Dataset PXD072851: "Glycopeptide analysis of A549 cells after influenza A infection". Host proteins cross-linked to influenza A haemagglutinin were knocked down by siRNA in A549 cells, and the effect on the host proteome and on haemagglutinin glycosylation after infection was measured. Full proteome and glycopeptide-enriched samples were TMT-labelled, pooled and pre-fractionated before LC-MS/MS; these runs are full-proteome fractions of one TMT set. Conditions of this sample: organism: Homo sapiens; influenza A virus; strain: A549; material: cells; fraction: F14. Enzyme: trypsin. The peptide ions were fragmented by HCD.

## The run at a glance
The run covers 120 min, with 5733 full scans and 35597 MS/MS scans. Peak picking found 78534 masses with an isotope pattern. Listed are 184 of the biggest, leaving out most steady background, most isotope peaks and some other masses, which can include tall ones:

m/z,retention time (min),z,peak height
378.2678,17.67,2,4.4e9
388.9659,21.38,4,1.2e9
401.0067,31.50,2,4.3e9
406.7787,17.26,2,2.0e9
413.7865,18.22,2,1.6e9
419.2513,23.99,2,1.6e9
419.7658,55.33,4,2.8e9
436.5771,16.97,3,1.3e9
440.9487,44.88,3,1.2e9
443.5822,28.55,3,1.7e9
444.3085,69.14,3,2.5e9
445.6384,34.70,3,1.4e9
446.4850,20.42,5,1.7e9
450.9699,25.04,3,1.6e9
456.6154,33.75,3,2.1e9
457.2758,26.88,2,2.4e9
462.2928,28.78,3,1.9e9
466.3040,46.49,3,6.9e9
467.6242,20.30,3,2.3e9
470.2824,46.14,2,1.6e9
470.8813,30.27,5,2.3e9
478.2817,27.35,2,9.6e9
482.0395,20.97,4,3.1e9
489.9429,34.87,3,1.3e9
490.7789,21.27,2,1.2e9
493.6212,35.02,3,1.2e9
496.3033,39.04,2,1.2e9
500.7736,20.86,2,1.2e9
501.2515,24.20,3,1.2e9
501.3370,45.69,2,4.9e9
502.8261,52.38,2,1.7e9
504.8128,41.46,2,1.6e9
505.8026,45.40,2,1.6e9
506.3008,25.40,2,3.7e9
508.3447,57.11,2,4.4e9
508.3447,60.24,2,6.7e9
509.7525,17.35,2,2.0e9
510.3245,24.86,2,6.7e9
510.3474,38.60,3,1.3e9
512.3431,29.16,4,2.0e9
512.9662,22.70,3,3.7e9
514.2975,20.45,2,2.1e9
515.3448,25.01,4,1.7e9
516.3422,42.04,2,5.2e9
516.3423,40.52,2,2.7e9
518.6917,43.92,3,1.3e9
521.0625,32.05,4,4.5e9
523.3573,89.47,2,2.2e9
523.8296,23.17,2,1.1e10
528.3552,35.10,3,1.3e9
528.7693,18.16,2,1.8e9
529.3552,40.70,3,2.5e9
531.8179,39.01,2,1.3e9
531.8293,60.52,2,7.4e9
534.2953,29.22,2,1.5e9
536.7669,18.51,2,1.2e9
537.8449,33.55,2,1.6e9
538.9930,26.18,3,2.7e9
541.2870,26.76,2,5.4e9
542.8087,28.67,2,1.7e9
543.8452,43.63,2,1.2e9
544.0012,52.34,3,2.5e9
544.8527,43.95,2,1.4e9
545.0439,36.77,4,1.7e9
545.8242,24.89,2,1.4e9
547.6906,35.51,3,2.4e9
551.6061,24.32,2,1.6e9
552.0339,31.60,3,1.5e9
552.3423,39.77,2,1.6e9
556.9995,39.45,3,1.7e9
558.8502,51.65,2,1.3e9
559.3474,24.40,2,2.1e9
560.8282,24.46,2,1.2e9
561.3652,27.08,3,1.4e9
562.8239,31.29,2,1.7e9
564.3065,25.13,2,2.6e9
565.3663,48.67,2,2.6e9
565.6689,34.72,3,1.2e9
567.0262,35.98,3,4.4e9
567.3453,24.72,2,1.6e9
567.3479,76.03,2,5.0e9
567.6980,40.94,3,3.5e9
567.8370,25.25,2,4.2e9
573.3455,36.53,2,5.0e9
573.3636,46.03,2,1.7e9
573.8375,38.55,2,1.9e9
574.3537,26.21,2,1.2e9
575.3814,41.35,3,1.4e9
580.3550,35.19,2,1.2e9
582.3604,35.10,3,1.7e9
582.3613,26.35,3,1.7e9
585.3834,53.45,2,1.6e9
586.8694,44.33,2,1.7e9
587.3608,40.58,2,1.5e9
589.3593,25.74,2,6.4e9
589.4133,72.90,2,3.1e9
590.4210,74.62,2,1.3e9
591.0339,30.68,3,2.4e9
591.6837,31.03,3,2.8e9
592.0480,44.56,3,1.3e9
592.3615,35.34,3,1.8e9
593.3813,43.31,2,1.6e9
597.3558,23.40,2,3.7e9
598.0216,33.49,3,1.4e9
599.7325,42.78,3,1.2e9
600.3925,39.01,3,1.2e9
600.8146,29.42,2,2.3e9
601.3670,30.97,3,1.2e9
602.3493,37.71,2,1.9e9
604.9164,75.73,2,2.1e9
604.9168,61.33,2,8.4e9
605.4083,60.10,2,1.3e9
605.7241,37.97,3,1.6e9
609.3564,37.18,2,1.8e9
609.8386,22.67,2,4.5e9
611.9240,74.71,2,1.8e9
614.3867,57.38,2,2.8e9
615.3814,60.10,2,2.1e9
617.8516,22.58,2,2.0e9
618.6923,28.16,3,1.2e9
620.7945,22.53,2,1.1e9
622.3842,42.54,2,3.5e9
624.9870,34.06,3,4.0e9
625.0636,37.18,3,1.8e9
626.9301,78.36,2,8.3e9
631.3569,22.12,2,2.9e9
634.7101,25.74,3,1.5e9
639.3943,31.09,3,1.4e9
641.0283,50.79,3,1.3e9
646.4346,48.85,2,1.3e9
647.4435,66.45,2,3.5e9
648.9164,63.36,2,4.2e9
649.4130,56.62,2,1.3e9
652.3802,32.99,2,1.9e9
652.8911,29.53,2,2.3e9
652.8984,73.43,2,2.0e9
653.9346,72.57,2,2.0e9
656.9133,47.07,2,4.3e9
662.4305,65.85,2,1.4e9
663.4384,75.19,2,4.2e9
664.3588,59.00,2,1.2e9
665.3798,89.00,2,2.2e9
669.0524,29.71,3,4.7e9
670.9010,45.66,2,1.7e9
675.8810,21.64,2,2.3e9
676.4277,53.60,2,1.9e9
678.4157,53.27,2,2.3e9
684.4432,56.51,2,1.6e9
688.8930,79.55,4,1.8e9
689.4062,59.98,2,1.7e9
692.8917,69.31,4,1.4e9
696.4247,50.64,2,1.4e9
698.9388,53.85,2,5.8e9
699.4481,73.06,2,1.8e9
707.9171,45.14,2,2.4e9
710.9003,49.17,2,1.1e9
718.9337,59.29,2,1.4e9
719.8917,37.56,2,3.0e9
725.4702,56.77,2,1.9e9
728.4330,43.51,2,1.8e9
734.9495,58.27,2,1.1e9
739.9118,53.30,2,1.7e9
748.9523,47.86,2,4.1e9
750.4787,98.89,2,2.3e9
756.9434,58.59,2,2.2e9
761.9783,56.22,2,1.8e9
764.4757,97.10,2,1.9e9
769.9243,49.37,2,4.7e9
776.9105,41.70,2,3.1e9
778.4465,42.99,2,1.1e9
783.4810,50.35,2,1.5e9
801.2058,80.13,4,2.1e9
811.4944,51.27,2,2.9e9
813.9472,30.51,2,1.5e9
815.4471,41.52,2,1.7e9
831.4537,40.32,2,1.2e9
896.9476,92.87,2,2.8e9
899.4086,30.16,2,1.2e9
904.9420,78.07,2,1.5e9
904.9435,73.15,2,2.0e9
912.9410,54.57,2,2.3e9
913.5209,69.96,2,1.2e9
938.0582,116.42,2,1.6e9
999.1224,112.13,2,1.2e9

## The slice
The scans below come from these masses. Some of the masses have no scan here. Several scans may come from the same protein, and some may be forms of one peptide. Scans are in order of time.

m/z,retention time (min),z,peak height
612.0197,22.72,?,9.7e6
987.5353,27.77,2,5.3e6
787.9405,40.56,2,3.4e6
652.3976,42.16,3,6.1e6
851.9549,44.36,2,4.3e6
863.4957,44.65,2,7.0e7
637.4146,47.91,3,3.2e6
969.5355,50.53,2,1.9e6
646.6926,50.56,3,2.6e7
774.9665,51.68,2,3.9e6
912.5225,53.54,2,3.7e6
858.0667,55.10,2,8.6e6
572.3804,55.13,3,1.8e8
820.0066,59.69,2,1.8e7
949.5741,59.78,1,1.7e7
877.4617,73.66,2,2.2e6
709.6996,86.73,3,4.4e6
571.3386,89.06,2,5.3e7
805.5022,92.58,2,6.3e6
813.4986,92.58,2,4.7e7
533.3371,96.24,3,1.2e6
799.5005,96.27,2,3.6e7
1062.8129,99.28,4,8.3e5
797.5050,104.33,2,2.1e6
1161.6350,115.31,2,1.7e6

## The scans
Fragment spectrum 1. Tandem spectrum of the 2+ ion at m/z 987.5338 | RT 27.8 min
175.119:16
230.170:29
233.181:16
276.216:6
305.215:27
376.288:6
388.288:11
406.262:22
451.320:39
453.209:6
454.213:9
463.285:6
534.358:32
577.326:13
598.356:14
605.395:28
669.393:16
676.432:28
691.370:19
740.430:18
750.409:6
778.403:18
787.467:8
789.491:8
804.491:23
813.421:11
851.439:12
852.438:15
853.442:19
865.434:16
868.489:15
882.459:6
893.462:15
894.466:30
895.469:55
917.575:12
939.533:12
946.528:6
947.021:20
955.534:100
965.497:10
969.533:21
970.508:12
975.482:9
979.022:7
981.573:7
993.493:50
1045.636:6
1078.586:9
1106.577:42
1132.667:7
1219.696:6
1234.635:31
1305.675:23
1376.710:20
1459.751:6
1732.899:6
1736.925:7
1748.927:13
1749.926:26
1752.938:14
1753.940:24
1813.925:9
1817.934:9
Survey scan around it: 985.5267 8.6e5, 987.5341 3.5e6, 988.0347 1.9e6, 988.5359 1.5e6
Candidates:
#1 [TMTpro]-TGNNSSQIQAAM[Oxidation]K[TMTpro]: high, 99%
Labelled peaks:
305.215	cleaved tag
406.262	b1
451.320	y1
463.285	b2
534.358	y2-CH4SO
577.326	b3
598.356	y2
605.395	y3-CH4SO
669.393	y3
676.432	y4-CH4SO
691.370	b4
740.430	y4
750.409	a5
778.403	b5
804.491	y5-CH4SO
865.434	b6
868.489	y5
917.575	y6-CH4SO
955.534	parent-CH4SO 2+
965.497	a7
975.482	b7-H2O
979.022	parent-NH3 2+
981.573	y6
993.493	b7
1045.636	y7-CH4SO
1078.586	a8
1106.577	b8
1132.667	y8-CH4SO
1219.696	y9-CH4SO
1234.635	b9
1305.675	b10
1376.710	b11
1459.751	b12-CH4SO

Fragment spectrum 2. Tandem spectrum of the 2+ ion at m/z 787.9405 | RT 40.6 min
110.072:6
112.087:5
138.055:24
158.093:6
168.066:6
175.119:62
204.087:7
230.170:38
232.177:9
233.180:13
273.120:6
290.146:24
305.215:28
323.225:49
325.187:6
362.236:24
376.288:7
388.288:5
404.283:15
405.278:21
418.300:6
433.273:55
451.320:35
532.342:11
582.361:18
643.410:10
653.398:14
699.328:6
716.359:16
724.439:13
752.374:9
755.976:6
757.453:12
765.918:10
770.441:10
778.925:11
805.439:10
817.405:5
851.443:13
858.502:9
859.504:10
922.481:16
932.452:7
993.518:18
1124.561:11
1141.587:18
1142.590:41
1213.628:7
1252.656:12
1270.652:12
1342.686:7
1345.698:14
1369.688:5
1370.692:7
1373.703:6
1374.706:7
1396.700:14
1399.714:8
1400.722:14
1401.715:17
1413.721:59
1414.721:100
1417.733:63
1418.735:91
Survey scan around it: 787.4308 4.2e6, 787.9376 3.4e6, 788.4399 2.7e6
Candidates:
#1 [TMTpro]-QGSLDSTMK[TMTpro]: high, 98%
Labelled peaks:
305.215	cleaved tag
405.278	a1
433.273	b1
451.320	y1
582.361	y2
770.441	y4
805.439	b5
993.518	b7
1124.561	b8
Further peaks fit a co-eluting peptide: [TMTpro]-GAPLNTPVTEDR, charge 2, m/z 787.43; its peaks: y1 175.119, y2 290.146, b4 643.410, y6 716.359, b5 757.453, y7 817.405, b6 858.502, y10 1141.587

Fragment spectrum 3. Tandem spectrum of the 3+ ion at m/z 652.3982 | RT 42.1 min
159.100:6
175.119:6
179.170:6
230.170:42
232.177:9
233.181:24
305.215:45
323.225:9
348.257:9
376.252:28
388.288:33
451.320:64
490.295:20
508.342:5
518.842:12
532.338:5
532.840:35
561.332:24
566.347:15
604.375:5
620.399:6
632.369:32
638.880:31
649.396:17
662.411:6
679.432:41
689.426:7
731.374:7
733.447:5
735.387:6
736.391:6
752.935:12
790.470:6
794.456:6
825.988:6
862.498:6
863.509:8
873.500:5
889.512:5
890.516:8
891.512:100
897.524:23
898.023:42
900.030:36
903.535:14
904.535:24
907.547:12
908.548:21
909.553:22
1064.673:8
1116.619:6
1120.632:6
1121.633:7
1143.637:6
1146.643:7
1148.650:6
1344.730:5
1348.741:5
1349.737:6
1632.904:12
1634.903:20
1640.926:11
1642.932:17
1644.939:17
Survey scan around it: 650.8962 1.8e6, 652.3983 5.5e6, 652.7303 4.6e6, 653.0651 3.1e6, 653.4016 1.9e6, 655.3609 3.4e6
Candidates:
#1 [TMTpro]-ANAAK[TMTpro]PDLDK[TMTpro]: high, 99%
Labelled peaks:
305.215	cleaved tag
348.257	a1
376.252	b1
451.320	y1
490.295	b2
532.840	b5 2+
561.332	b3
566.347	y2
604.375	a4
632.369	b4
638.880	b7 2+
662.411	y6 2+
679.432	y3
689.426	int NAAK[TMTpro]
733.447	y8 2+
752.935	b9 2+
790.470	y9 2+
794.456	y4
873.500	y5-H2O
891.512	y5
1064.673	b5

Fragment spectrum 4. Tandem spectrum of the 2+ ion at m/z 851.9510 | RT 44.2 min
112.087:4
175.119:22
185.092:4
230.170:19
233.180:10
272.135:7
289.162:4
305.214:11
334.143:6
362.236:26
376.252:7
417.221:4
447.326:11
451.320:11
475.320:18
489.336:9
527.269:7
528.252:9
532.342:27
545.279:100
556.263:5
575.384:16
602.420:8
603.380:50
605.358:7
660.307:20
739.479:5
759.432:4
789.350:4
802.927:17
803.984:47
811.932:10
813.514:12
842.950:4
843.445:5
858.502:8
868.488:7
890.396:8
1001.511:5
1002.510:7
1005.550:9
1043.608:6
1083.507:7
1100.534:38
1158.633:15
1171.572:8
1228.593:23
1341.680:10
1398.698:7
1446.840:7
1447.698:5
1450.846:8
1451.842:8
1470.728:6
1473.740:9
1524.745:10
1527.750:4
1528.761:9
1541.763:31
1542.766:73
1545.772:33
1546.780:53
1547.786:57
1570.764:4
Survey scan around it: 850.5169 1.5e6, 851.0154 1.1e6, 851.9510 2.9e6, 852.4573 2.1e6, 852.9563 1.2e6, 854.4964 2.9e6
Candidates:
#1 [TMTpro]-GLGAPLTEDQQNR: fairly high, 90%
Labelled peaks:
112.087	imm(R-NH3)
175.119	y1
272.135	y2-NH3
289.162	y2
305.214	cleaved tag
362.236	b1
417.221	y3
447.326	a2
475.320	b2
527.269	y4-H2O
528.252	y4-NH3
532.342	b3
545.279	y4
556.263	int PLTED
575.384	a4
603.380	b4
660.307	y5
789.350	y6
813.514	b6
842.950	parent-H2O 2+
843.445	parent-NH3 2+
890.396	y7
1043.608	b8
1083.507	y9-NH3
1100.534	y9
1158.633	b9
1171.572	y10
1228.593	y11
1341.680	y12

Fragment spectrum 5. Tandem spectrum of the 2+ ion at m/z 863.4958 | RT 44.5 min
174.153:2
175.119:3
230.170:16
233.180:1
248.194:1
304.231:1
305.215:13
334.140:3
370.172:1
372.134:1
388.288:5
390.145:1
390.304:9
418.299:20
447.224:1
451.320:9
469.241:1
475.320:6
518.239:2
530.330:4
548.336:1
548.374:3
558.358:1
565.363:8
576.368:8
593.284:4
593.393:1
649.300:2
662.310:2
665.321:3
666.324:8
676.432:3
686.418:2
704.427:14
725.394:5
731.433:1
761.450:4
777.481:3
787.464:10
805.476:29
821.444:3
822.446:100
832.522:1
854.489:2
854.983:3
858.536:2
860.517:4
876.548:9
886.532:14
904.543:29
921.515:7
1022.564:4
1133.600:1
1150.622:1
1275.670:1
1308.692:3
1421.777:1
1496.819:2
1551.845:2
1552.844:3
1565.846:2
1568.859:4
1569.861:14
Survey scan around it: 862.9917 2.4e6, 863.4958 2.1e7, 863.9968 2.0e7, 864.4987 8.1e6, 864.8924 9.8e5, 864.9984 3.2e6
Candidates:
#1 [TMTpro]-LGTQTVPC[Carbamidomethyl]NK[TMTpro]: high, 99%
Labelled peaks:
305.215	cleaved tag
372.134	int PC[Carbamidomethyl]N
390.304	a1
418.299	b1
451.320	y1
475.320	b2
548.336	y2-NH3
548.374	a3
558.358	b3-H2O
565.363	y2
576.368	b3
676.432	a4
686.418	b4-H2O
704.427	b4
725.394	y3
777.481	a5
787.464	b5-H2O
805.476	b5
822.446	y4
854.489	parent-H2O 2+
854.983	parent-NH3 2+
876.548	a6
886.532	b6-H2O
904.543	b6
921.515	y5
1022.564	y6
1133.600	y7-NH3
1150.622	y7
1275.670	b9
1308.692	y9

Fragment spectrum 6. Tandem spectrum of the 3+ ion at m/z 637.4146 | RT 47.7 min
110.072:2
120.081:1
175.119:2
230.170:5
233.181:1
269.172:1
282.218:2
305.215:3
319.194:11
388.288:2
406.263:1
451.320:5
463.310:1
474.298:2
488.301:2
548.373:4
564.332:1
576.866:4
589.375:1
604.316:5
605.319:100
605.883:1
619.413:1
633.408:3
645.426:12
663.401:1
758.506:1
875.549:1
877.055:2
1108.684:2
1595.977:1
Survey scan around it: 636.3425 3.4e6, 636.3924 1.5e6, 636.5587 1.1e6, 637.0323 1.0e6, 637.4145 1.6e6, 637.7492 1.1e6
Candidates:
#1 [TMTpro]-TGTVGK[TMTpro]LPPK[TMTpro]: high, 99%
Labelled peaks:
305.215	cleaved tag
406.263	b1
451.320	y1
548.373	y2
564.332	b3
576.866	b6 2+
633.408	b7 2+
645.426	y3
663.401	b4
758.506	y4

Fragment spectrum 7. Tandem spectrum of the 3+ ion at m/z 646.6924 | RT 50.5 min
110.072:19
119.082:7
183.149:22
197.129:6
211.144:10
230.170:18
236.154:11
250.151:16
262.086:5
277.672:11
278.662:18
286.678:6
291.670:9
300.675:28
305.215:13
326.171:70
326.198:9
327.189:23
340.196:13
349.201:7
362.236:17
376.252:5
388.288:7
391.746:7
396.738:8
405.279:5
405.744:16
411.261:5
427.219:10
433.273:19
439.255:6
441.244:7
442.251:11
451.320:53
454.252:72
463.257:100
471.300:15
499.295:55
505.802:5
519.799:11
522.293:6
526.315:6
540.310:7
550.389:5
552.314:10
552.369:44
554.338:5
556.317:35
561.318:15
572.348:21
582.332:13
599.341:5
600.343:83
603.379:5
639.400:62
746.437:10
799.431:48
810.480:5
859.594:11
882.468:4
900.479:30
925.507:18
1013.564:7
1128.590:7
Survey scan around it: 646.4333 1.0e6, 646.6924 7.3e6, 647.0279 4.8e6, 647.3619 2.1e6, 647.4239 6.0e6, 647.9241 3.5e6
Candidates:
#1 [TMTpro]-GHTPLDLTC[Carbamidomethyl]STK[TMTpro]: high, 99%
Labelled peaks:
110.072	imm(H)
183.149	int PL-CO
211.144	int PL
250.151	b2 2+
262.086	int TC[Carbamidomethyl]
291.670	b3-H2O 2+
300.675	b3 2+
305.215	cleaved tag
326.171	int PLD
340.196	b4-H2O 2+
349.201	b4 2+
362.236	b1
396.738	b5-H2O 2+
405.744	b5 2+
427.219	int TPLD
439.255	int PLDL
451.320	y1
454.252	b6-H2O 2+
463.257	b6 2+
471.300	a2
499.295	b2
519.799	b7 2+
552.369	y2
561.318	b8-H2O 2+
572.348	a3
582.332	b3-H2O
600.343	b3
639.400	y3
799.431	y4
810.480	b5
882.468	y5-H2O
900.479	y5
925.507	b6
1013.564	y6
1128.590	y7

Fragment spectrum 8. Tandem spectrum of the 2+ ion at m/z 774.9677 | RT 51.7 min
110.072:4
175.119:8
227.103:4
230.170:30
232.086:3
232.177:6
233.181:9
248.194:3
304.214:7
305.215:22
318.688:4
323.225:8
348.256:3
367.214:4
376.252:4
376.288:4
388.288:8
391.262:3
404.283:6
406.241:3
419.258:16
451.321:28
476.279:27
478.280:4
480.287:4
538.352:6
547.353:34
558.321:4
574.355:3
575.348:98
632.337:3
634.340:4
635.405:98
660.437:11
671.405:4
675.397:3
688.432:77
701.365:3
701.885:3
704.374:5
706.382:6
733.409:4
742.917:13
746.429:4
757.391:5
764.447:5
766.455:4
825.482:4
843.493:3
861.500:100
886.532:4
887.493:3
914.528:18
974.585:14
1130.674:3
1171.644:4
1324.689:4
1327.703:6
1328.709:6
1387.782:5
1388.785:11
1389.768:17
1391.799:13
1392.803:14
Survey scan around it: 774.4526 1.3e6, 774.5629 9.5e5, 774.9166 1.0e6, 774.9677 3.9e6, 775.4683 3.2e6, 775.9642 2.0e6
Candidates:
#1 [TMTpro]-NGVIPEPSK[TMTpro]: high, 99%
Labelled peaks:
227.103	int PE
305.215	cleaved tag
391.262	a1
419.258	b1
451.321	y1
476.279	b2
538.352	y2
547.353	a3
558.321	b3-NH3
575.348	b3
635.405	y3
660.437	a4
671.405	b4-NH3
688.432	b4
764.447	y4
766.455	parent-NH3 2+
843.493	y5-H2O
861.500	y5
886.532	a6
914.528	b6
974.585	y6
1130.674	y8

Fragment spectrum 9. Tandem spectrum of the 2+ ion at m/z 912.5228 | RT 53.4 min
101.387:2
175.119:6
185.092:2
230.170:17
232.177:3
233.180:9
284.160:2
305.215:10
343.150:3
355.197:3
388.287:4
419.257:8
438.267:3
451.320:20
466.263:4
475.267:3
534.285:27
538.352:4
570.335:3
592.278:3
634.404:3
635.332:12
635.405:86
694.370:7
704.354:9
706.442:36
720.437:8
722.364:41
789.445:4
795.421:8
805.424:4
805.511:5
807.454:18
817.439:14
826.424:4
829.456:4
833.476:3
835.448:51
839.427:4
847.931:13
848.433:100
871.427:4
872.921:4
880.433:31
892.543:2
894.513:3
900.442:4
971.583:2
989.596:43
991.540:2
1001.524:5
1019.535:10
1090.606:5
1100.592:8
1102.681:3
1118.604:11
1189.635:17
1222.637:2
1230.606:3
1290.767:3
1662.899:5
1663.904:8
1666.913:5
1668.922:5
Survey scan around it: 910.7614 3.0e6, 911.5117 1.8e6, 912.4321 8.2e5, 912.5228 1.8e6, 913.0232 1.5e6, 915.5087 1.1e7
Candidates:
#1 [TMTpro]-NDTSLPSVAPSK[TMTpro]: high, 99%
Labelled peaks:
185.092	int PS
284.160	int PSV
305.215	cleaved tag
355.197	int PSVA
419.257	b1
451.320	y1
534.285	b2
538.352	y2
635.332	b3
635.405	y3
694.370	a4
704.354	b4-H2O
706.442	y4
722.364	b4
805.511	y5
807.454	a5
817.439	b5-H2O
835.448	b5
892.543	y6
971.583	y7-H2O
989.596	y7
991.540	a7
1001.524	b7-H2O
1019.535	b7
1090.606	a8
1100.592	b8-H2O
1102.681	y8
1118.604	b8
1189.635	b9
1290.767	y10

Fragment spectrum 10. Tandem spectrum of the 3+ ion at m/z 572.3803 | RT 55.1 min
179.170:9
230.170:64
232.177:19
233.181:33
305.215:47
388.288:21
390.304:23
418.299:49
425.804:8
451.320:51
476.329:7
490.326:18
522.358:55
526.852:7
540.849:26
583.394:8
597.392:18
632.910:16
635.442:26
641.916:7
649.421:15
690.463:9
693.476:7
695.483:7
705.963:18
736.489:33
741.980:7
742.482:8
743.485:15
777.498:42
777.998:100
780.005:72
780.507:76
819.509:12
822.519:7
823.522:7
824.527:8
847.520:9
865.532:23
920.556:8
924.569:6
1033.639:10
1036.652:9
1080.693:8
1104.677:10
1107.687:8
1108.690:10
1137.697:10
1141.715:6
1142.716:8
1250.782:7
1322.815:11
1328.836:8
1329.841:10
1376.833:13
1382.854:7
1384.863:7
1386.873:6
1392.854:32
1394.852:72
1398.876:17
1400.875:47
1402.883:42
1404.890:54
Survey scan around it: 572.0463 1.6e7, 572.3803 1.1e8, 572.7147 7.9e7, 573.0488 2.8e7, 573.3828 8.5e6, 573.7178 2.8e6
Candidates:
#1 [TMTpro]-LK[TMTpro]ETLAK[TMTpro]: high, 99%
Labelled peaks:
305.215	cleaved tag
390.304	a1
418.299	b1
425.804	b2 2+
451.320	y1
490.326	b3 2+
522.358	y2
540.849	b4 2+
597.392	b5 2+
632.910	b6 2+
635.442	y3
649.421	y6 2+
736.489	y4
847.520	y5-H2O
865.532	y5
1080.693	b4

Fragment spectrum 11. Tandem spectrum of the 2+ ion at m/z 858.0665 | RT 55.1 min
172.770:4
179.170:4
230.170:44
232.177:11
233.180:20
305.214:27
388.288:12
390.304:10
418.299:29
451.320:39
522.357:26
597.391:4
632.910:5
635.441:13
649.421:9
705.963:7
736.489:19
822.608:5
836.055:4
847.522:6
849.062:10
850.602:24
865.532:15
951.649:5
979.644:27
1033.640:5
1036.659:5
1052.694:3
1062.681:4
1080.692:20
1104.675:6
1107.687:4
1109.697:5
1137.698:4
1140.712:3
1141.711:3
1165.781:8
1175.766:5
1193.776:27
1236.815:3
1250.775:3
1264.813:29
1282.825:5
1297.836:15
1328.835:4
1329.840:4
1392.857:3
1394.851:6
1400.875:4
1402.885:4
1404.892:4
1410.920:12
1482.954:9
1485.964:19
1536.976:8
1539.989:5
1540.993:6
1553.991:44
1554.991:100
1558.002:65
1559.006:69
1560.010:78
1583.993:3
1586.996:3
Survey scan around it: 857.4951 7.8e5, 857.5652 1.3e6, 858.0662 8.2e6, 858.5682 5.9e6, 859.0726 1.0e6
The same neutral mass as scan 10, in a different charge state and at about the same time. Shared peaks include that scan's b5 2+, b6 2+, y1, y2, y3, y4, y5 and y6 2+.
Candidates:
#1 [TMTpro]-LK[TMTpro]ETLAK[TMTpro]: high, 99%
Labelled peaks:
305.214	cleaved tag
390.304	a1
418.299	b1
451.320	y1
522.357	y2
597.391	b5 2+
632.910	b6 2+
635.441	y3
649.421	y6 2+
736.489	y4
822.608	a2
847.522	y5-H2O
849.062	parent-H2O 2+
850.602	b2
865.532	y5
951.649	a3
979.644	b3
1052.694	a4
1062.681	b4-H2O
1080.692	b4
1165.781	a5
1175.766	b5-H2O
1193.776	b5
1236.815	a6
1264.813	b6
1297.836	y6

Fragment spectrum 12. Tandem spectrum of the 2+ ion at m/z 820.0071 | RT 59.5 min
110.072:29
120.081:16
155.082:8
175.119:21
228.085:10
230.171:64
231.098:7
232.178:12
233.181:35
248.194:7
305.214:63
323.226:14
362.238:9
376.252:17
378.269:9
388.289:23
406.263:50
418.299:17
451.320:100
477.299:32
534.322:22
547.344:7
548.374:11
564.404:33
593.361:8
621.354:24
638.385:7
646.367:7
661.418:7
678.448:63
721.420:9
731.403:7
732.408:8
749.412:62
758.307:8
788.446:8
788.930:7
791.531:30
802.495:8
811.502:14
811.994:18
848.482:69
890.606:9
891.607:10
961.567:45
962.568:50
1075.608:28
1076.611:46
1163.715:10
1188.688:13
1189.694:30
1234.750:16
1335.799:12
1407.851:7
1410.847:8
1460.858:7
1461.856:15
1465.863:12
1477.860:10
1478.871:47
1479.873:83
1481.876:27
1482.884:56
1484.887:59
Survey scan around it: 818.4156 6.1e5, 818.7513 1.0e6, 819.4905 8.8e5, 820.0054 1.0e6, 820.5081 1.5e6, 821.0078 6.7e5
Candidates:
#1 [TMTpro]-TAGSQVINLK[TMTpro]: high, 99%
Labelled peaks:
305.214	cleaved tag
378.269	a1
406.263	b1
451.320	y1
477.299	b2
534.322	b3
564.404	y2
593.361	a4
621.354	b4
661.418	y3-NH3
678.448	y3
721.420	a5
731.403	b5-H2O
749.412	b5
791.531	y4
848.482	b6
890.606	y5
891.607	y5 iso1
961.567	b7
962.568	b7 iso1
1075.608	b8
1188.688	b9

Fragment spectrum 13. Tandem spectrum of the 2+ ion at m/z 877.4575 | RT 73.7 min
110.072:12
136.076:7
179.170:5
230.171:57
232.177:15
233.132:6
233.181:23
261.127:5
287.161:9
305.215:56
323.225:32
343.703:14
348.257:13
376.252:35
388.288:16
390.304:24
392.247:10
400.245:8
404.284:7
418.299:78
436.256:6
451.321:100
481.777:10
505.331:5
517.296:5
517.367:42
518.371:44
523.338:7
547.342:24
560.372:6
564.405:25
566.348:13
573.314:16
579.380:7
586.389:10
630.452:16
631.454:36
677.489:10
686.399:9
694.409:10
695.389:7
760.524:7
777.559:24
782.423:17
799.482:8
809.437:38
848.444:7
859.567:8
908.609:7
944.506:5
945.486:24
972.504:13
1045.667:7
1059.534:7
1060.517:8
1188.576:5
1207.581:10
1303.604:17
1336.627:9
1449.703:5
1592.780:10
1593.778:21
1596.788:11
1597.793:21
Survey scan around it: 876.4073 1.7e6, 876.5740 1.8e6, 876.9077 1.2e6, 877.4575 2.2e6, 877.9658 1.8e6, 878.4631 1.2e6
Candidates:
#1 [TMTpro]-LEFDYSEDK[TMTpro]: fairly high, 90%
Labelled peaks:
136.076	imm(Y)
305.215	cleaved tag
390.304	a1
418.299	b1
451.321	y1
547.342	b2
566.348	y2
694.409	b3
695.389	y3
782.423	y4
809.437	b4
944.506	a5
945.486	y5
972.504	b5
1059.534	b6
1060.517	y6
1188.576	b7
1207.581	y7
1303.604	b8
1336.627	y8

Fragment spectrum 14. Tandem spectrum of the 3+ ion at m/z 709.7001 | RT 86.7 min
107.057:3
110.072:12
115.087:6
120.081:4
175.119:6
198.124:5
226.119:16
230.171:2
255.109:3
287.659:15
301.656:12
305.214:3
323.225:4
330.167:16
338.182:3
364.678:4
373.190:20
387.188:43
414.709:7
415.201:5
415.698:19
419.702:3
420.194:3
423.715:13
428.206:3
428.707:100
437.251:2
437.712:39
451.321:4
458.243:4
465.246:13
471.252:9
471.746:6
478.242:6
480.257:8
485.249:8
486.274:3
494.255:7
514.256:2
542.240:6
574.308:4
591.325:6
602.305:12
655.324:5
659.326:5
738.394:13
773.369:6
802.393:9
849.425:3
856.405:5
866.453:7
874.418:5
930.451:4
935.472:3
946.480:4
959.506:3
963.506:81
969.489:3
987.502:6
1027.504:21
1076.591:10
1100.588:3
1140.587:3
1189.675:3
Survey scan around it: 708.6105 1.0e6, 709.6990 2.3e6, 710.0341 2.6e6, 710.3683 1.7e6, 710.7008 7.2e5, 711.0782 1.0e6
Candidates:
#1 [TMTpro]-C[Carbamidomethyl]HGNTLLPQFLGM[Oxidation]YR: high, 99%
Labelled peaks:
110.072	imm(H)
120.081	imm(F)
175.119	y1
198.124	int PQ-CO
226.119	int PQ
301.656	b2 2+
305.214	cleaved tag
330.167	b3 2+
338.182	y2
373.190	int PQF
387.188	b4 2+
428.707	b5-H2O 2+
437.251	a1
437.712	b5 2+
465.246	b1
478.242	y4-CH4SO
485.249	b6-H2O 2+
486.274	int LPQF
494.255	b6 2+
514.256	y8 2+
542.240	y4
574.308	a2
591.325	y5-CH4SO
602.305	b2
655.324	y5
659.326	b3
738.394	y6-CH4SO
773.369	b4
802.393	y6
856.405	b5-H2O
866.453	y7-CH4SO
874.418	b5
930.451	y7
959.506	a6
963.506	y8-CH4SO
969.489	b6-H2O
987.502	b6
1027.504	y8
1076.591	y9-CH4SO
1100.588	b7
1140.587	y9
1189.675	y10-CH4SO

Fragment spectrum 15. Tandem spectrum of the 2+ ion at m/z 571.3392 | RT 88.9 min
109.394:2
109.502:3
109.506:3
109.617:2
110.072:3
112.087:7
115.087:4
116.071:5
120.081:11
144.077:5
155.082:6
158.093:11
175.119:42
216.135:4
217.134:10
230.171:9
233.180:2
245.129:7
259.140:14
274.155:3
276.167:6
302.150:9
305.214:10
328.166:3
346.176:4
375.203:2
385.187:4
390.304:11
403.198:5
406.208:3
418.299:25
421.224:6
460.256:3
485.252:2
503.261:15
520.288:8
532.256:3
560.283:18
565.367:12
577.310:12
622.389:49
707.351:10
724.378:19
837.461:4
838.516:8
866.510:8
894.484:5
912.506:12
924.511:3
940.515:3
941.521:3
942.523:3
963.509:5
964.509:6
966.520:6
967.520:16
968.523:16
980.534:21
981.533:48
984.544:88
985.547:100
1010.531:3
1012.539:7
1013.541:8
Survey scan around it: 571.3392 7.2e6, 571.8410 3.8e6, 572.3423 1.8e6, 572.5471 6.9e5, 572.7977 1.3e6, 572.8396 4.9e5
Candidates:
#1 [TMTpro]-LFGPFTR: high, 99%
Labelled peaks:
112.087	imm(R-NH3)
120.081	imm(F)
158.093	y1-NH3
175.119	y1
259.140	y2-NH3
276.167	y2
302.150	int FGP
305.214	cleaved tag
328.166	int PFT-H2O
346.176	int PFT
390.304	a1
403.198	int GPFT
406.208	y3-NH3
418.299	b1
503.261	y4-NH3
520.288	y4
560.283	y5-NH3
565.367	b2
577.310	y5
622.389	b3
707.351	y6-NH3
724.378	y6
838.516	a5
866.510	b5

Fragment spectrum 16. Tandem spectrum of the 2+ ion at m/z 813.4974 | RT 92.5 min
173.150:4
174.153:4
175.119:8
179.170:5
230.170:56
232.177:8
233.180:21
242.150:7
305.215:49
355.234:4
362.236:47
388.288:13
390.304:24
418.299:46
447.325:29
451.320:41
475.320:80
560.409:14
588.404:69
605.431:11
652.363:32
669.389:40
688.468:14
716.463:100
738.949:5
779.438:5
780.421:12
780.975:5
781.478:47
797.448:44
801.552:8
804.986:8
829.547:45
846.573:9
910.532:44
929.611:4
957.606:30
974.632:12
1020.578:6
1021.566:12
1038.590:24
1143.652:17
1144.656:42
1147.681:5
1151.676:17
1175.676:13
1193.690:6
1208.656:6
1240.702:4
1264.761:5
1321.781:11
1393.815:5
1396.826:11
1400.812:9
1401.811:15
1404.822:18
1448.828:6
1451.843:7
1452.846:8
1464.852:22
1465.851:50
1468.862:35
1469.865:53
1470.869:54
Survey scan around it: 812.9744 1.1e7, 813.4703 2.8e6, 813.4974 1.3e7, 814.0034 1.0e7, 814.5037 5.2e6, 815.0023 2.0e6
Candidates:
#1 [TMTpro]-GLLQLQW[Dioxidation]K[TMTpro]: fairly high, 90%
Labelled peaks:
242.150	int LQ
305.215	cleaved tag
355.234	int LLQ
362.236	b1
447.325	a2
451.320	y1
475.320	b2
560.409	a3
588.404	b3
652.363	y2-NH3
669.389	y2
688.468	a4
716.463	b4
779.438	y3-H2O
780.421	y3-NH3
797.448	y3
801.552	a5
804.986	parent-NH3 2+
829.547	b5
910.532	y4
929.611	a6
957.606	b6
1021.566	y5-NH3
1038.590	y5
1147.681	a7
1151.676	y6
1175.676	b7
1264.761	y7

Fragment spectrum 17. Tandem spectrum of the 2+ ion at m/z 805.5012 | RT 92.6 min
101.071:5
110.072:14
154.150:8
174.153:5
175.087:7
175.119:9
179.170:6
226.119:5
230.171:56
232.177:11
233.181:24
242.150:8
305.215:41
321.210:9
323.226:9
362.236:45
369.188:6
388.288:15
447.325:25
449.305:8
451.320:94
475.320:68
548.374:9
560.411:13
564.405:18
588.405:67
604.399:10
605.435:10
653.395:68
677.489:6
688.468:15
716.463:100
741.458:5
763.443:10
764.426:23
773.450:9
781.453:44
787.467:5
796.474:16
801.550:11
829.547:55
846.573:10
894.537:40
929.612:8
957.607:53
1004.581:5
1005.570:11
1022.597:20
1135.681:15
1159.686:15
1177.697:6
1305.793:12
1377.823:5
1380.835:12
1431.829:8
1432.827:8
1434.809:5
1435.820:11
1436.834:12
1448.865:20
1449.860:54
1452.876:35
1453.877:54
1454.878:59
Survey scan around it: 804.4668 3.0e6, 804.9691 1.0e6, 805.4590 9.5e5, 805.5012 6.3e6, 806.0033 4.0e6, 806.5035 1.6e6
Against scan 16, this peptide measures about 15.99 Da lighter. Recurring here: that scan's b1, b2, b3, b4, b5, b6 and y1. Shifted by that mass: scan 16's b7 to 1159.686, y2 to 653.395, y3 to 781.453, y4 to 894.537, y5 to 1022.597.
Candidates:
#1 [TMTpro]-GLLQLQW[Oxidation]K[TMTpro]: fairly high, 90%
Labelled peaks:
101.071	imm(Q)
242.150	int LQ
305.215	cleaved tag
362.236	b1
447.325	a2
451.320	y1
475.320	b2
560.411	a3
588.405	b3
653.395	y2
688.468	a4
716.463	b4
763.443	y3-H2O
764.426	y3-NH3
781.453	y3
801.550	a5
829.547	b5
894.537	y4
929.612	a6
957.607	b6
1005.570	y5-NH3
1022.597	y5
1135.681	y6
1159.686	b7

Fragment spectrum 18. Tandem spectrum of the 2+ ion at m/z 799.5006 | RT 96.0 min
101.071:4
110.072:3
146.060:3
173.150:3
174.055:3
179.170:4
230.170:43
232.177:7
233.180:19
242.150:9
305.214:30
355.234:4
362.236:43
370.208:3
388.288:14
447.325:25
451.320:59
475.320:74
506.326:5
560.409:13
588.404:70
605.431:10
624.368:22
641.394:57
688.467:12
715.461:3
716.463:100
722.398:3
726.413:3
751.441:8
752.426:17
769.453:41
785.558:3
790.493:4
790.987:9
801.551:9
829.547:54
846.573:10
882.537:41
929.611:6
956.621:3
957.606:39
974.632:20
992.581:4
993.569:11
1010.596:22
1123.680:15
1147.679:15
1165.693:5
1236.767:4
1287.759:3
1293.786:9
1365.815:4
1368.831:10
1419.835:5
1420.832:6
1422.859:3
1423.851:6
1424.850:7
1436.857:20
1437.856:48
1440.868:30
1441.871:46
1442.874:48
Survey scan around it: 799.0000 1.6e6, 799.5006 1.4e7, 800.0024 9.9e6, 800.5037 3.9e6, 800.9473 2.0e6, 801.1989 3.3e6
Against scan 17, this peptide measures about 12.00 Da lighter. Recurring here: scan 17's b1, b2, b3, b4, b5, b6 and y1. Moved by the same mass: scan 17's b7 to 1147.679, y2 to 641.394, y3 to 769.453, y4 to 882.537, y5 to 1010.596.
Candidates:
#1 [TMTpro]-GLLQLQW[Trp->Kynurenin]K[TMTpro]: fairly high, 90%
Labelled peaks:
101.071	imm(Q)
242.150	int LQ
305.214	cleaved tag
355.234	int LLQ
362.236	b1
370.208	int QLQ
447.325	a2
451.320	y1
475.320	b2
560.409	a3
588.404	b3
624.368	y2-NH3
641.394	y2
688.467	a4
716.463	b4
751.441	y3-H2O
752.426	y3-NH3
769.453	y3
790.493	parent-H2O 2+
790.987	parent-NH3 2+
801.551	a5
829.547	b5
882.537	y4
929.611	a6
957.606	b6
993.569	y5-NH3
1010.596	y5
1123.680	y6
1147.679	b7
1236.767	y7

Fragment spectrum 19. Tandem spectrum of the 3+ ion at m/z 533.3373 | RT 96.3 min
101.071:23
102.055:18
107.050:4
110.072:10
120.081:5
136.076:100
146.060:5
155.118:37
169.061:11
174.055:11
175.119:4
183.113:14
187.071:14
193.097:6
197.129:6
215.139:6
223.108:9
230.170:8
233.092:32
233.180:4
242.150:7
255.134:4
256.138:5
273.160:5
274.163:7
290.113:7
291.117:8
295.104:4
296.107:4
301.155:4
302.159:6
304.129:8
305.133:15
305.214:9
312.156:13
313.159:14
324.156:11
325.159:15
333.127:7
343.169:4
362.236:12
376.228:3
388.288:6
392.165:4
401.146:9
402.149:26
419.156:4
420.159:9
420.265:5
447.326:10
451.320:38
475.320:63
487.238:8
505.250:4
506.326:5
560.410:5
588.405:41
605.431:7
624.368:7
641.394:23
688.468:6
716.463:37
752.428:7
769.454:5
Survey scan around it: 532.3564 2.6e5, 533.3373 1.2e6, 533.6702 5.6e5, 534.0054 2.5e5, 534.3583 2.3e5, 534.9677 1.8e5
The same neutral mass as scan 18, at another charge and at about the same time. The peaks in common include scan 18's b1, b2, b3, b4, y1, y2 and y3.
Candidates:
#1 [TMTpro]-GLLQLQW[Trp->Kynurenin]K[TMTpro]: fairly high, 90%
Labelled peaks:
101.071	imm(Q)
305.214	cleaved tag
362.236	b1
447.326	a2
451.320	y1
475.320	b2
560.410	a3
588.405	b3
624.368	y2-NH3
641.394	y2
688.468	a4
716.463	b4
752.428	y3-NH3
769.454	y3

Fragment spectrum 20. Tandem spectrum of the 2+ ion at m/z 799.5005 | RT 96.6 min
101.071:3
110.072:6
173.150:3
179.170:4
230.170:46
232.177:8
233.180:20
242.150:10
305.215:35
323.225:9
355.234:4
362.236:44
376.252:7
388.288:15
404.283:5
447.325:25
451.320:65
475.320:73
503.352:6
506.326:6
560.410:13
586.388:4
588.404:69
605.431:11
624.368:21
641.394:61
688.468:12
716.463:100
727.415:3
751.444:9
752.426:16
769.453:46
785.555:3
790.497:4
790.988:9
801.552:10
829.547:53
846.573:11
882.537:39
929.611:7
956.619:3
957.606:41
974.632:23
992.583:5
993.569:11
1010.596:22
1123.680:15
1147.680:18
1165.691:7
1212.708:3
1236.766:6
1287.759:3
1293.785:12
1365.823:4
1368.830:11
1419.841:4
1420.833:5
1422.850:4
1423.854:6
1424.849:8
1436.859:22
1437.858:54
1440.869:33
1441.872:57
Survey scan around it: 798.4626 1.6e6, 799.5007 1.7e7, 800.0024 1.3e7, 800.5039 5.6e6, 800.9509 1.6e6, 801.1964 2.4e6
The same precursor as scan 18. Recurring here: scan 18's b7, y1, y2, y3, y4, y5, y6 and y7.
Candidates:
#1 [TMTpro]-GLLQLQW[Trp->Kynurenin]K[TMTpro]: fairly high, 90%
Labelled peaks:
101.071	imm(Q)
242.150	int LQ
305.215	cleaved tag
355.234	int LLQ
362.236	b1
447.325	a2
451.320	y1
475.320	b2
560.410	a3
588.404	b3
624.368	y2-NH3
641.394	y2
688.468	a4
716.463	b4
751.444	y3-H2O
752.426	y3-NH3
769.453	y3
790.497	parent-H2O 2+
790.988	parent-NH3 2+
801.552	a5
829.547	b5
882.537	y4
929.611	a6
957.606	b6
993.569	y5-NH3
1010.596	y5
1123.680	y6
1147.680	b7
1236.766	y7

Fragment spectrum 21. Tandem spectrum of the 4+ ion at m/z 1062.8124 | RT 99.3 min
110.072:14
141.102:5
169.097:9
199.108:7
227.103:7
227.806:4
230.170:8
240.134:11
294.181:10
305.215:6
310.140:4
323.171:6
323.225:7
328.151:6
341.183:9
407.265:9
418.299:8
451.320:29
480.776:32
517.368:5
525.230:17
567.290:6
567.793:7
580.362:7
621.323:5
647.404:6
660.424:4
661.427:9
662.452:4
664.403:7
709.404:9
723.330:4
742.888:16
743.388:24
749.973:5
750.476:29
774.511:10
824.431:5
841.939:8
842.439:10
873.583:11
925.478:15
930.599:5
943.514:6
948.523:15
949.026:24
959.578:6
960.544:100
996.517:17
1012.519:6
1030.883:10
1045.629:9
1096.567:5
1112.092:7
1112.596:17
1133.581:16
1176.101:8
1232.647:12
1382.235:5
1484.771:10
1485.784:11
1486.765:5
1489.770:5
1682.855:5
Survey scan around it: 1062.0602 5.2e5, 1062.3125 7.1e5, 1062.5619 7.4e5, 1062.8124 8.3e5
Candidates:
#1 [TMTpro]-RSPLSDPPSQDPTPAATPETPPVISAVVHATDEEK[TMTpro] picked at isotope +3: fairly high, 90%
Labelled peaks:
110.072	imm(H)
141.102	int PA-CO
169.097	int PA
199.108	int PT
227.103	int PE
240.134	int PAA
294.181	int PPV
305.215	cleaved tag
310.140	int DPP
328.151	int TPE
341.183	int TPAA
407.265	int PPVI
451.320	y1
480.776	b6 2+
525.230	int PPSQD
567.290	y7 2+
567.793	y7 2+ iso1
580.362	y2
621.323	int PETPPV
709.404	y3
742.888	b11 2+
743.388	b11 2+ iso1
824.431	y4
841.939	b13 2+
842.439	b13 2+ iso1
925.478	y5
943.514	b6-NH3
948.523	y15 2+
949.026	y15 2+ iso1
960.544	b6
996.517	y6
1112.092	y18 2+
1112.596	y18 2+ iso1
1133.581	y7
1232.647	y8
1484.771	b11
1485.784	b11 iso1
1489.770	y11
1682.855	b13

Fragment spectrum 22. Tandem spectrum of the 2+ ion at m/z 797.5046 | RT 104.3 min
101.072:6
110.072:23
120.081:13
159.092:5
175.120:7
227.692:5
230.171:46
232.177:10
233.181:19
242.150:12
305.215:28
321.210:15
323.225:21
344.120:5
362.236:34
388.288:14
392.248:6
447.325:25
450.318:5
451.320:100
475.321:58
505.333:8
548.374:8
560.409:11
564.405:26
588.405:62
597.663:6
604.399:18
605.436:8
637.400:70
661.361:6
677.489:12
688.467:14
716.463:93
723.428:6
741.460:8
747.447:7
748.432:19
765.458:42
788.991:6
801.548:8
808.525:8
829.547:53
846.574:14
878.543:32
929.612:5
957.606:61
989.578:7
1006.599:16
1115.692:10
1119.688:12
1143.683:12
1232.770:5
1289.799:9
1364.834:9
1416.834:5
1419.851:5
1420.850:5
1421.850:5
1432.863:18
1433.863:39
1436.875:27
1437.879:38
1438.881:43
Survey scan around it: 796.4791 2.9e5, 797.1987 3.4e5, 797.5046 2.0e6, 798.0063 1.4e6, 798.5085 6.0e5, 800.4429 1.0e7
Compared with scan 20, the neutral mass is about 3.99 Da lighter. Shared peaks include scan 20's b1, b2, b3, b4, b5, b6 and y1. Moved by the same mass: scan 20's b7 to 1143.683, y2 to 637.400, y3 to 765.458, y4 to 878.543, y5 to 1006.599.
Candidates:
#1 [TMTpro]-GLLQLQWK[TMTpro]: high, 99%
Labelled peaks:
101.072	imm(Q)
159.092	imm(W)
242.150	int LQ
305.215	cleaved tag
362.236	b1
447.325	a2
451.320	y1
475.321	b2
560.409	a3
588.405	b3
637.400	y2
688.467	a4
716.463	b4
747.447	y3-H2O
748.432	y3-NH3
765.458	y3
788.991	parent-NH3 2+
801.548	a5
829.547	b5
878.543	y4
929.612	a6
957.606	b6
989.578	y5-NH3
1006.599	y5
1115.692	a7
1119.688	y6
1143.683	b7
1232.770	y7

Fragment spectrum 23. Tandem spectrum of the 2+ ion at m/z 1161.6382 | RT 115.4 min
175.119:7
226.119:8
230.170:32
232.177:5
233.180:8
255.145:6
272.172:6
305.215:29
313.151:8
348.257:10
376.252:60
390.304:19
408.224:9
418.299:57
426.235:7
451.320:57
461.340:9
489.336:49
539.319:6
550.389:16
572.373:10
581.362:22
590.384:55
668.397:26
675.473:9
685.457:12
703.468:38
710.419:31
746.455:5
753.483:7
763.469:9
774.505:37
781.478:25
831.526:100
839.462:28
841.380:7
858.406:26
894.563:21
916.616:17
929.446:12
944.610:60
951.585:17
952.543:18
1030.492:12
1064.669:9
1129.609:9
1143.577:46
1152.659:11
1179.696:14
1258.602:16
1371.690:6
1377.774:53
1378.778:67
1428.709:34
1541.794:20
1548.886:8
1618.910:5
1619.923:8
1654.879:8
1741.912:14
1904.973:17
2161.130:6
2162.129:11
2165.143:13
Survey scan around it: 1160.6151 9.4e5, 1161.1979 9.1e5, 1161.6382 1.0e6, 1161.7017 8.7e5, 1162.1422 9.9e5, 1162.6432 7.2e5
Candidates:
#1 [TMTpro]-LYSLLGIDLTAPSNNSSPR: high, 99%
Labelled peaks:
175.119	y1
255.145	y2-NH3
272.172	y2
305.215	cleaved tag
390.304	a1
418.299	b1
581.362	b2
668.397	b3
753.483	a4
763.469	b4-H2O
781.478	b4
841.380	y8-NH3
858.406	y8
894.563	b5
929.446	y9
951.585	b6
1030.492	y10
1064.669	b7
1143.577	y11
1179.696	b8
1258.602	y12
1371.690	y13
1428.709	y14
1541.794	y15
1654.879	y16
1741.912	y17
1904.973	y18
Further peaks fit a co-eluting peptide: [TMTpro]-AITIAGIPQSIIEC[Carbamidomethyl]VK[TMTpro], charge 2, m/z 1161.20; its peaks: y1 451.320, b2 489.336, y2 550.389, b3 590.384, b4 703.468, y3 710.419, b5 774.505, b6 831.526, y4 839.462, b7 944.610, y5 952.543, y7 1152.659, y9 1377.774, y12 1618.910

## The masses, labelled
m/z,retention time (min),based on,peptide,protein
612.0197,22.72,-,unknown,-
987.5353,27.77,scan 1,[TMTpro]-TGNNSSQIQAAM[Oxidation]K[TMTpro],TOMM70
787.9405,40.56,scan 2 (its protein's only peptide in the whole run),[TMTpro]-QGSLDSTMK[TMTpro],EME1 (rests on one peptide)
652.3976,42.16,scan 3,[TMTpro]-ANAAK[TMTpro]PDLDK[TMTpro],TOMM70
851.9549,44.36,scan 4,[TMTpro]-GLGAPLTEDQQNR,TRIOBP
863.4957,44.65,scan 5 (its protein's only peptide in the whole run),[TMTpro]-LGTQTVPC[Carbamidomethyl]NK[TMTpro],CD38 (rests on one peptide)
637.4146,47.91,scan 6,[TMTpro]-TGTVGK[TMTpro]LPPK[TMTpro],SLC4A1AP
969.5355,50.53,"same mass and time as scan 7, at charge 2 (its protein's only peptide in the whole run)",[TMTpro]-GHTPLDLTC[Carbamidomethyl]STK[TMTpro],NFKB2 (rests on one peptide)
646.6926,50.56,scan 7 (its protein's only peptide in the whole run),[TMTpro]-GHTPLDLTC[Carbamidomethyl]STK[TMTpro],NFKB2 (rests on one peptide)
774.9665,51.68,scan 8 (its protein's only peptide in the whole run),[TMTpro]-NGVIPEPSK[TMTpro],ZCCHC7 (rests on one peptide)
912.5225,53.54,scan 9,[TMTpro]-NDTSLPSVAPSK[TMTpro],ZNF532
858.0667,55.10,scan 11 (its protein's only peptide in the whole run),[TMTpro]-LK[TMTpro]ETLAK[TMTpro],FAM98A (rests on one peptide)
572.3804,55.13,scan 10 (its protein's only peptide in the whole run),[TMTpro]-LK[TMTpro]ETLAK[TMTpro],FAM98A (rests on one peptide)
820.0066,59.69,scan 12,[TMTpro]-TAGSQVINLK[TMTpro],ZNF532
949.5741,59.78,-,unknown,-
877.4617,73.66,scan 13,[TMTpro]-LEFDYSEDK[TMTpro],TACC2
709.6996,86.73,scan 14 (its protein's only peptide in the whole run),[TMTpro]-C[Carbamidomethyl]HGNTLLPQFLGM[Oxidation]YR,PIP4K2B (or a close relative) (rests on one peptide)
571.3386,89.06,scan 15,[TMTpro]-LFGPFTR,CYBA
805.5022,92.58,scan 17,[TMTpro]-GLLQLQW[Oxidation]K[TMTpro],TOMM70
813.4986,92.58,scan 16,[TMTpro]-GLLQLQW[Dioxidation]K[TMTpro],TOMM70
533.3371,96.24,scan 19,[TMTpro]-GLLQLQW[Trp->Kynurenin]K[TMTpro],TOMM70
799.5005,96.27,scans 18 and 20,[TMTpro]-GLLQLQW[Trp->Kynurenin]K[TMTpro],TOMM70
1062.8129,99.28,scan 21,[TMTpro]-RSPLSDPPSQDPTPAATPETPPVISAVVHATDEEK[TMTpro] picked at isotope +3,TACC2
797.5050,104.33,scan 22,[TMTpro]-GLLQLQWK[TMTpro],TOMM70
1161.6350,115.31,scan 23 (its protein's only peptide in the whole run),[TMTpro]-LYSLLGIDLTAPSNNSSPR,SBNO1 (rests on one peptide)

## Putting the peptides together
- Scans 1, 3, 16, 17, 18, 19, 20 and 22: 3 peptides of Mitochondrial import receptor subunit TOM70 (TOMM70, O94826). These scans cover residues 345-354, 451-463 and 517-524 of its 608 residues.
- Scans 9 and 12: 2 peptides of Zinc finger protein 532 (ZNF532, Q9HCE3). These scans cover residues 249-260 and 460-469 of its 1301 residues.
- Scans 13 and 21: 2 peptides of Transforming acidic coiled-coil-containing protein 2 (TACC2, O95359). These scans cover residues 2265-2273 and 2439-2473 of its 2948 residues.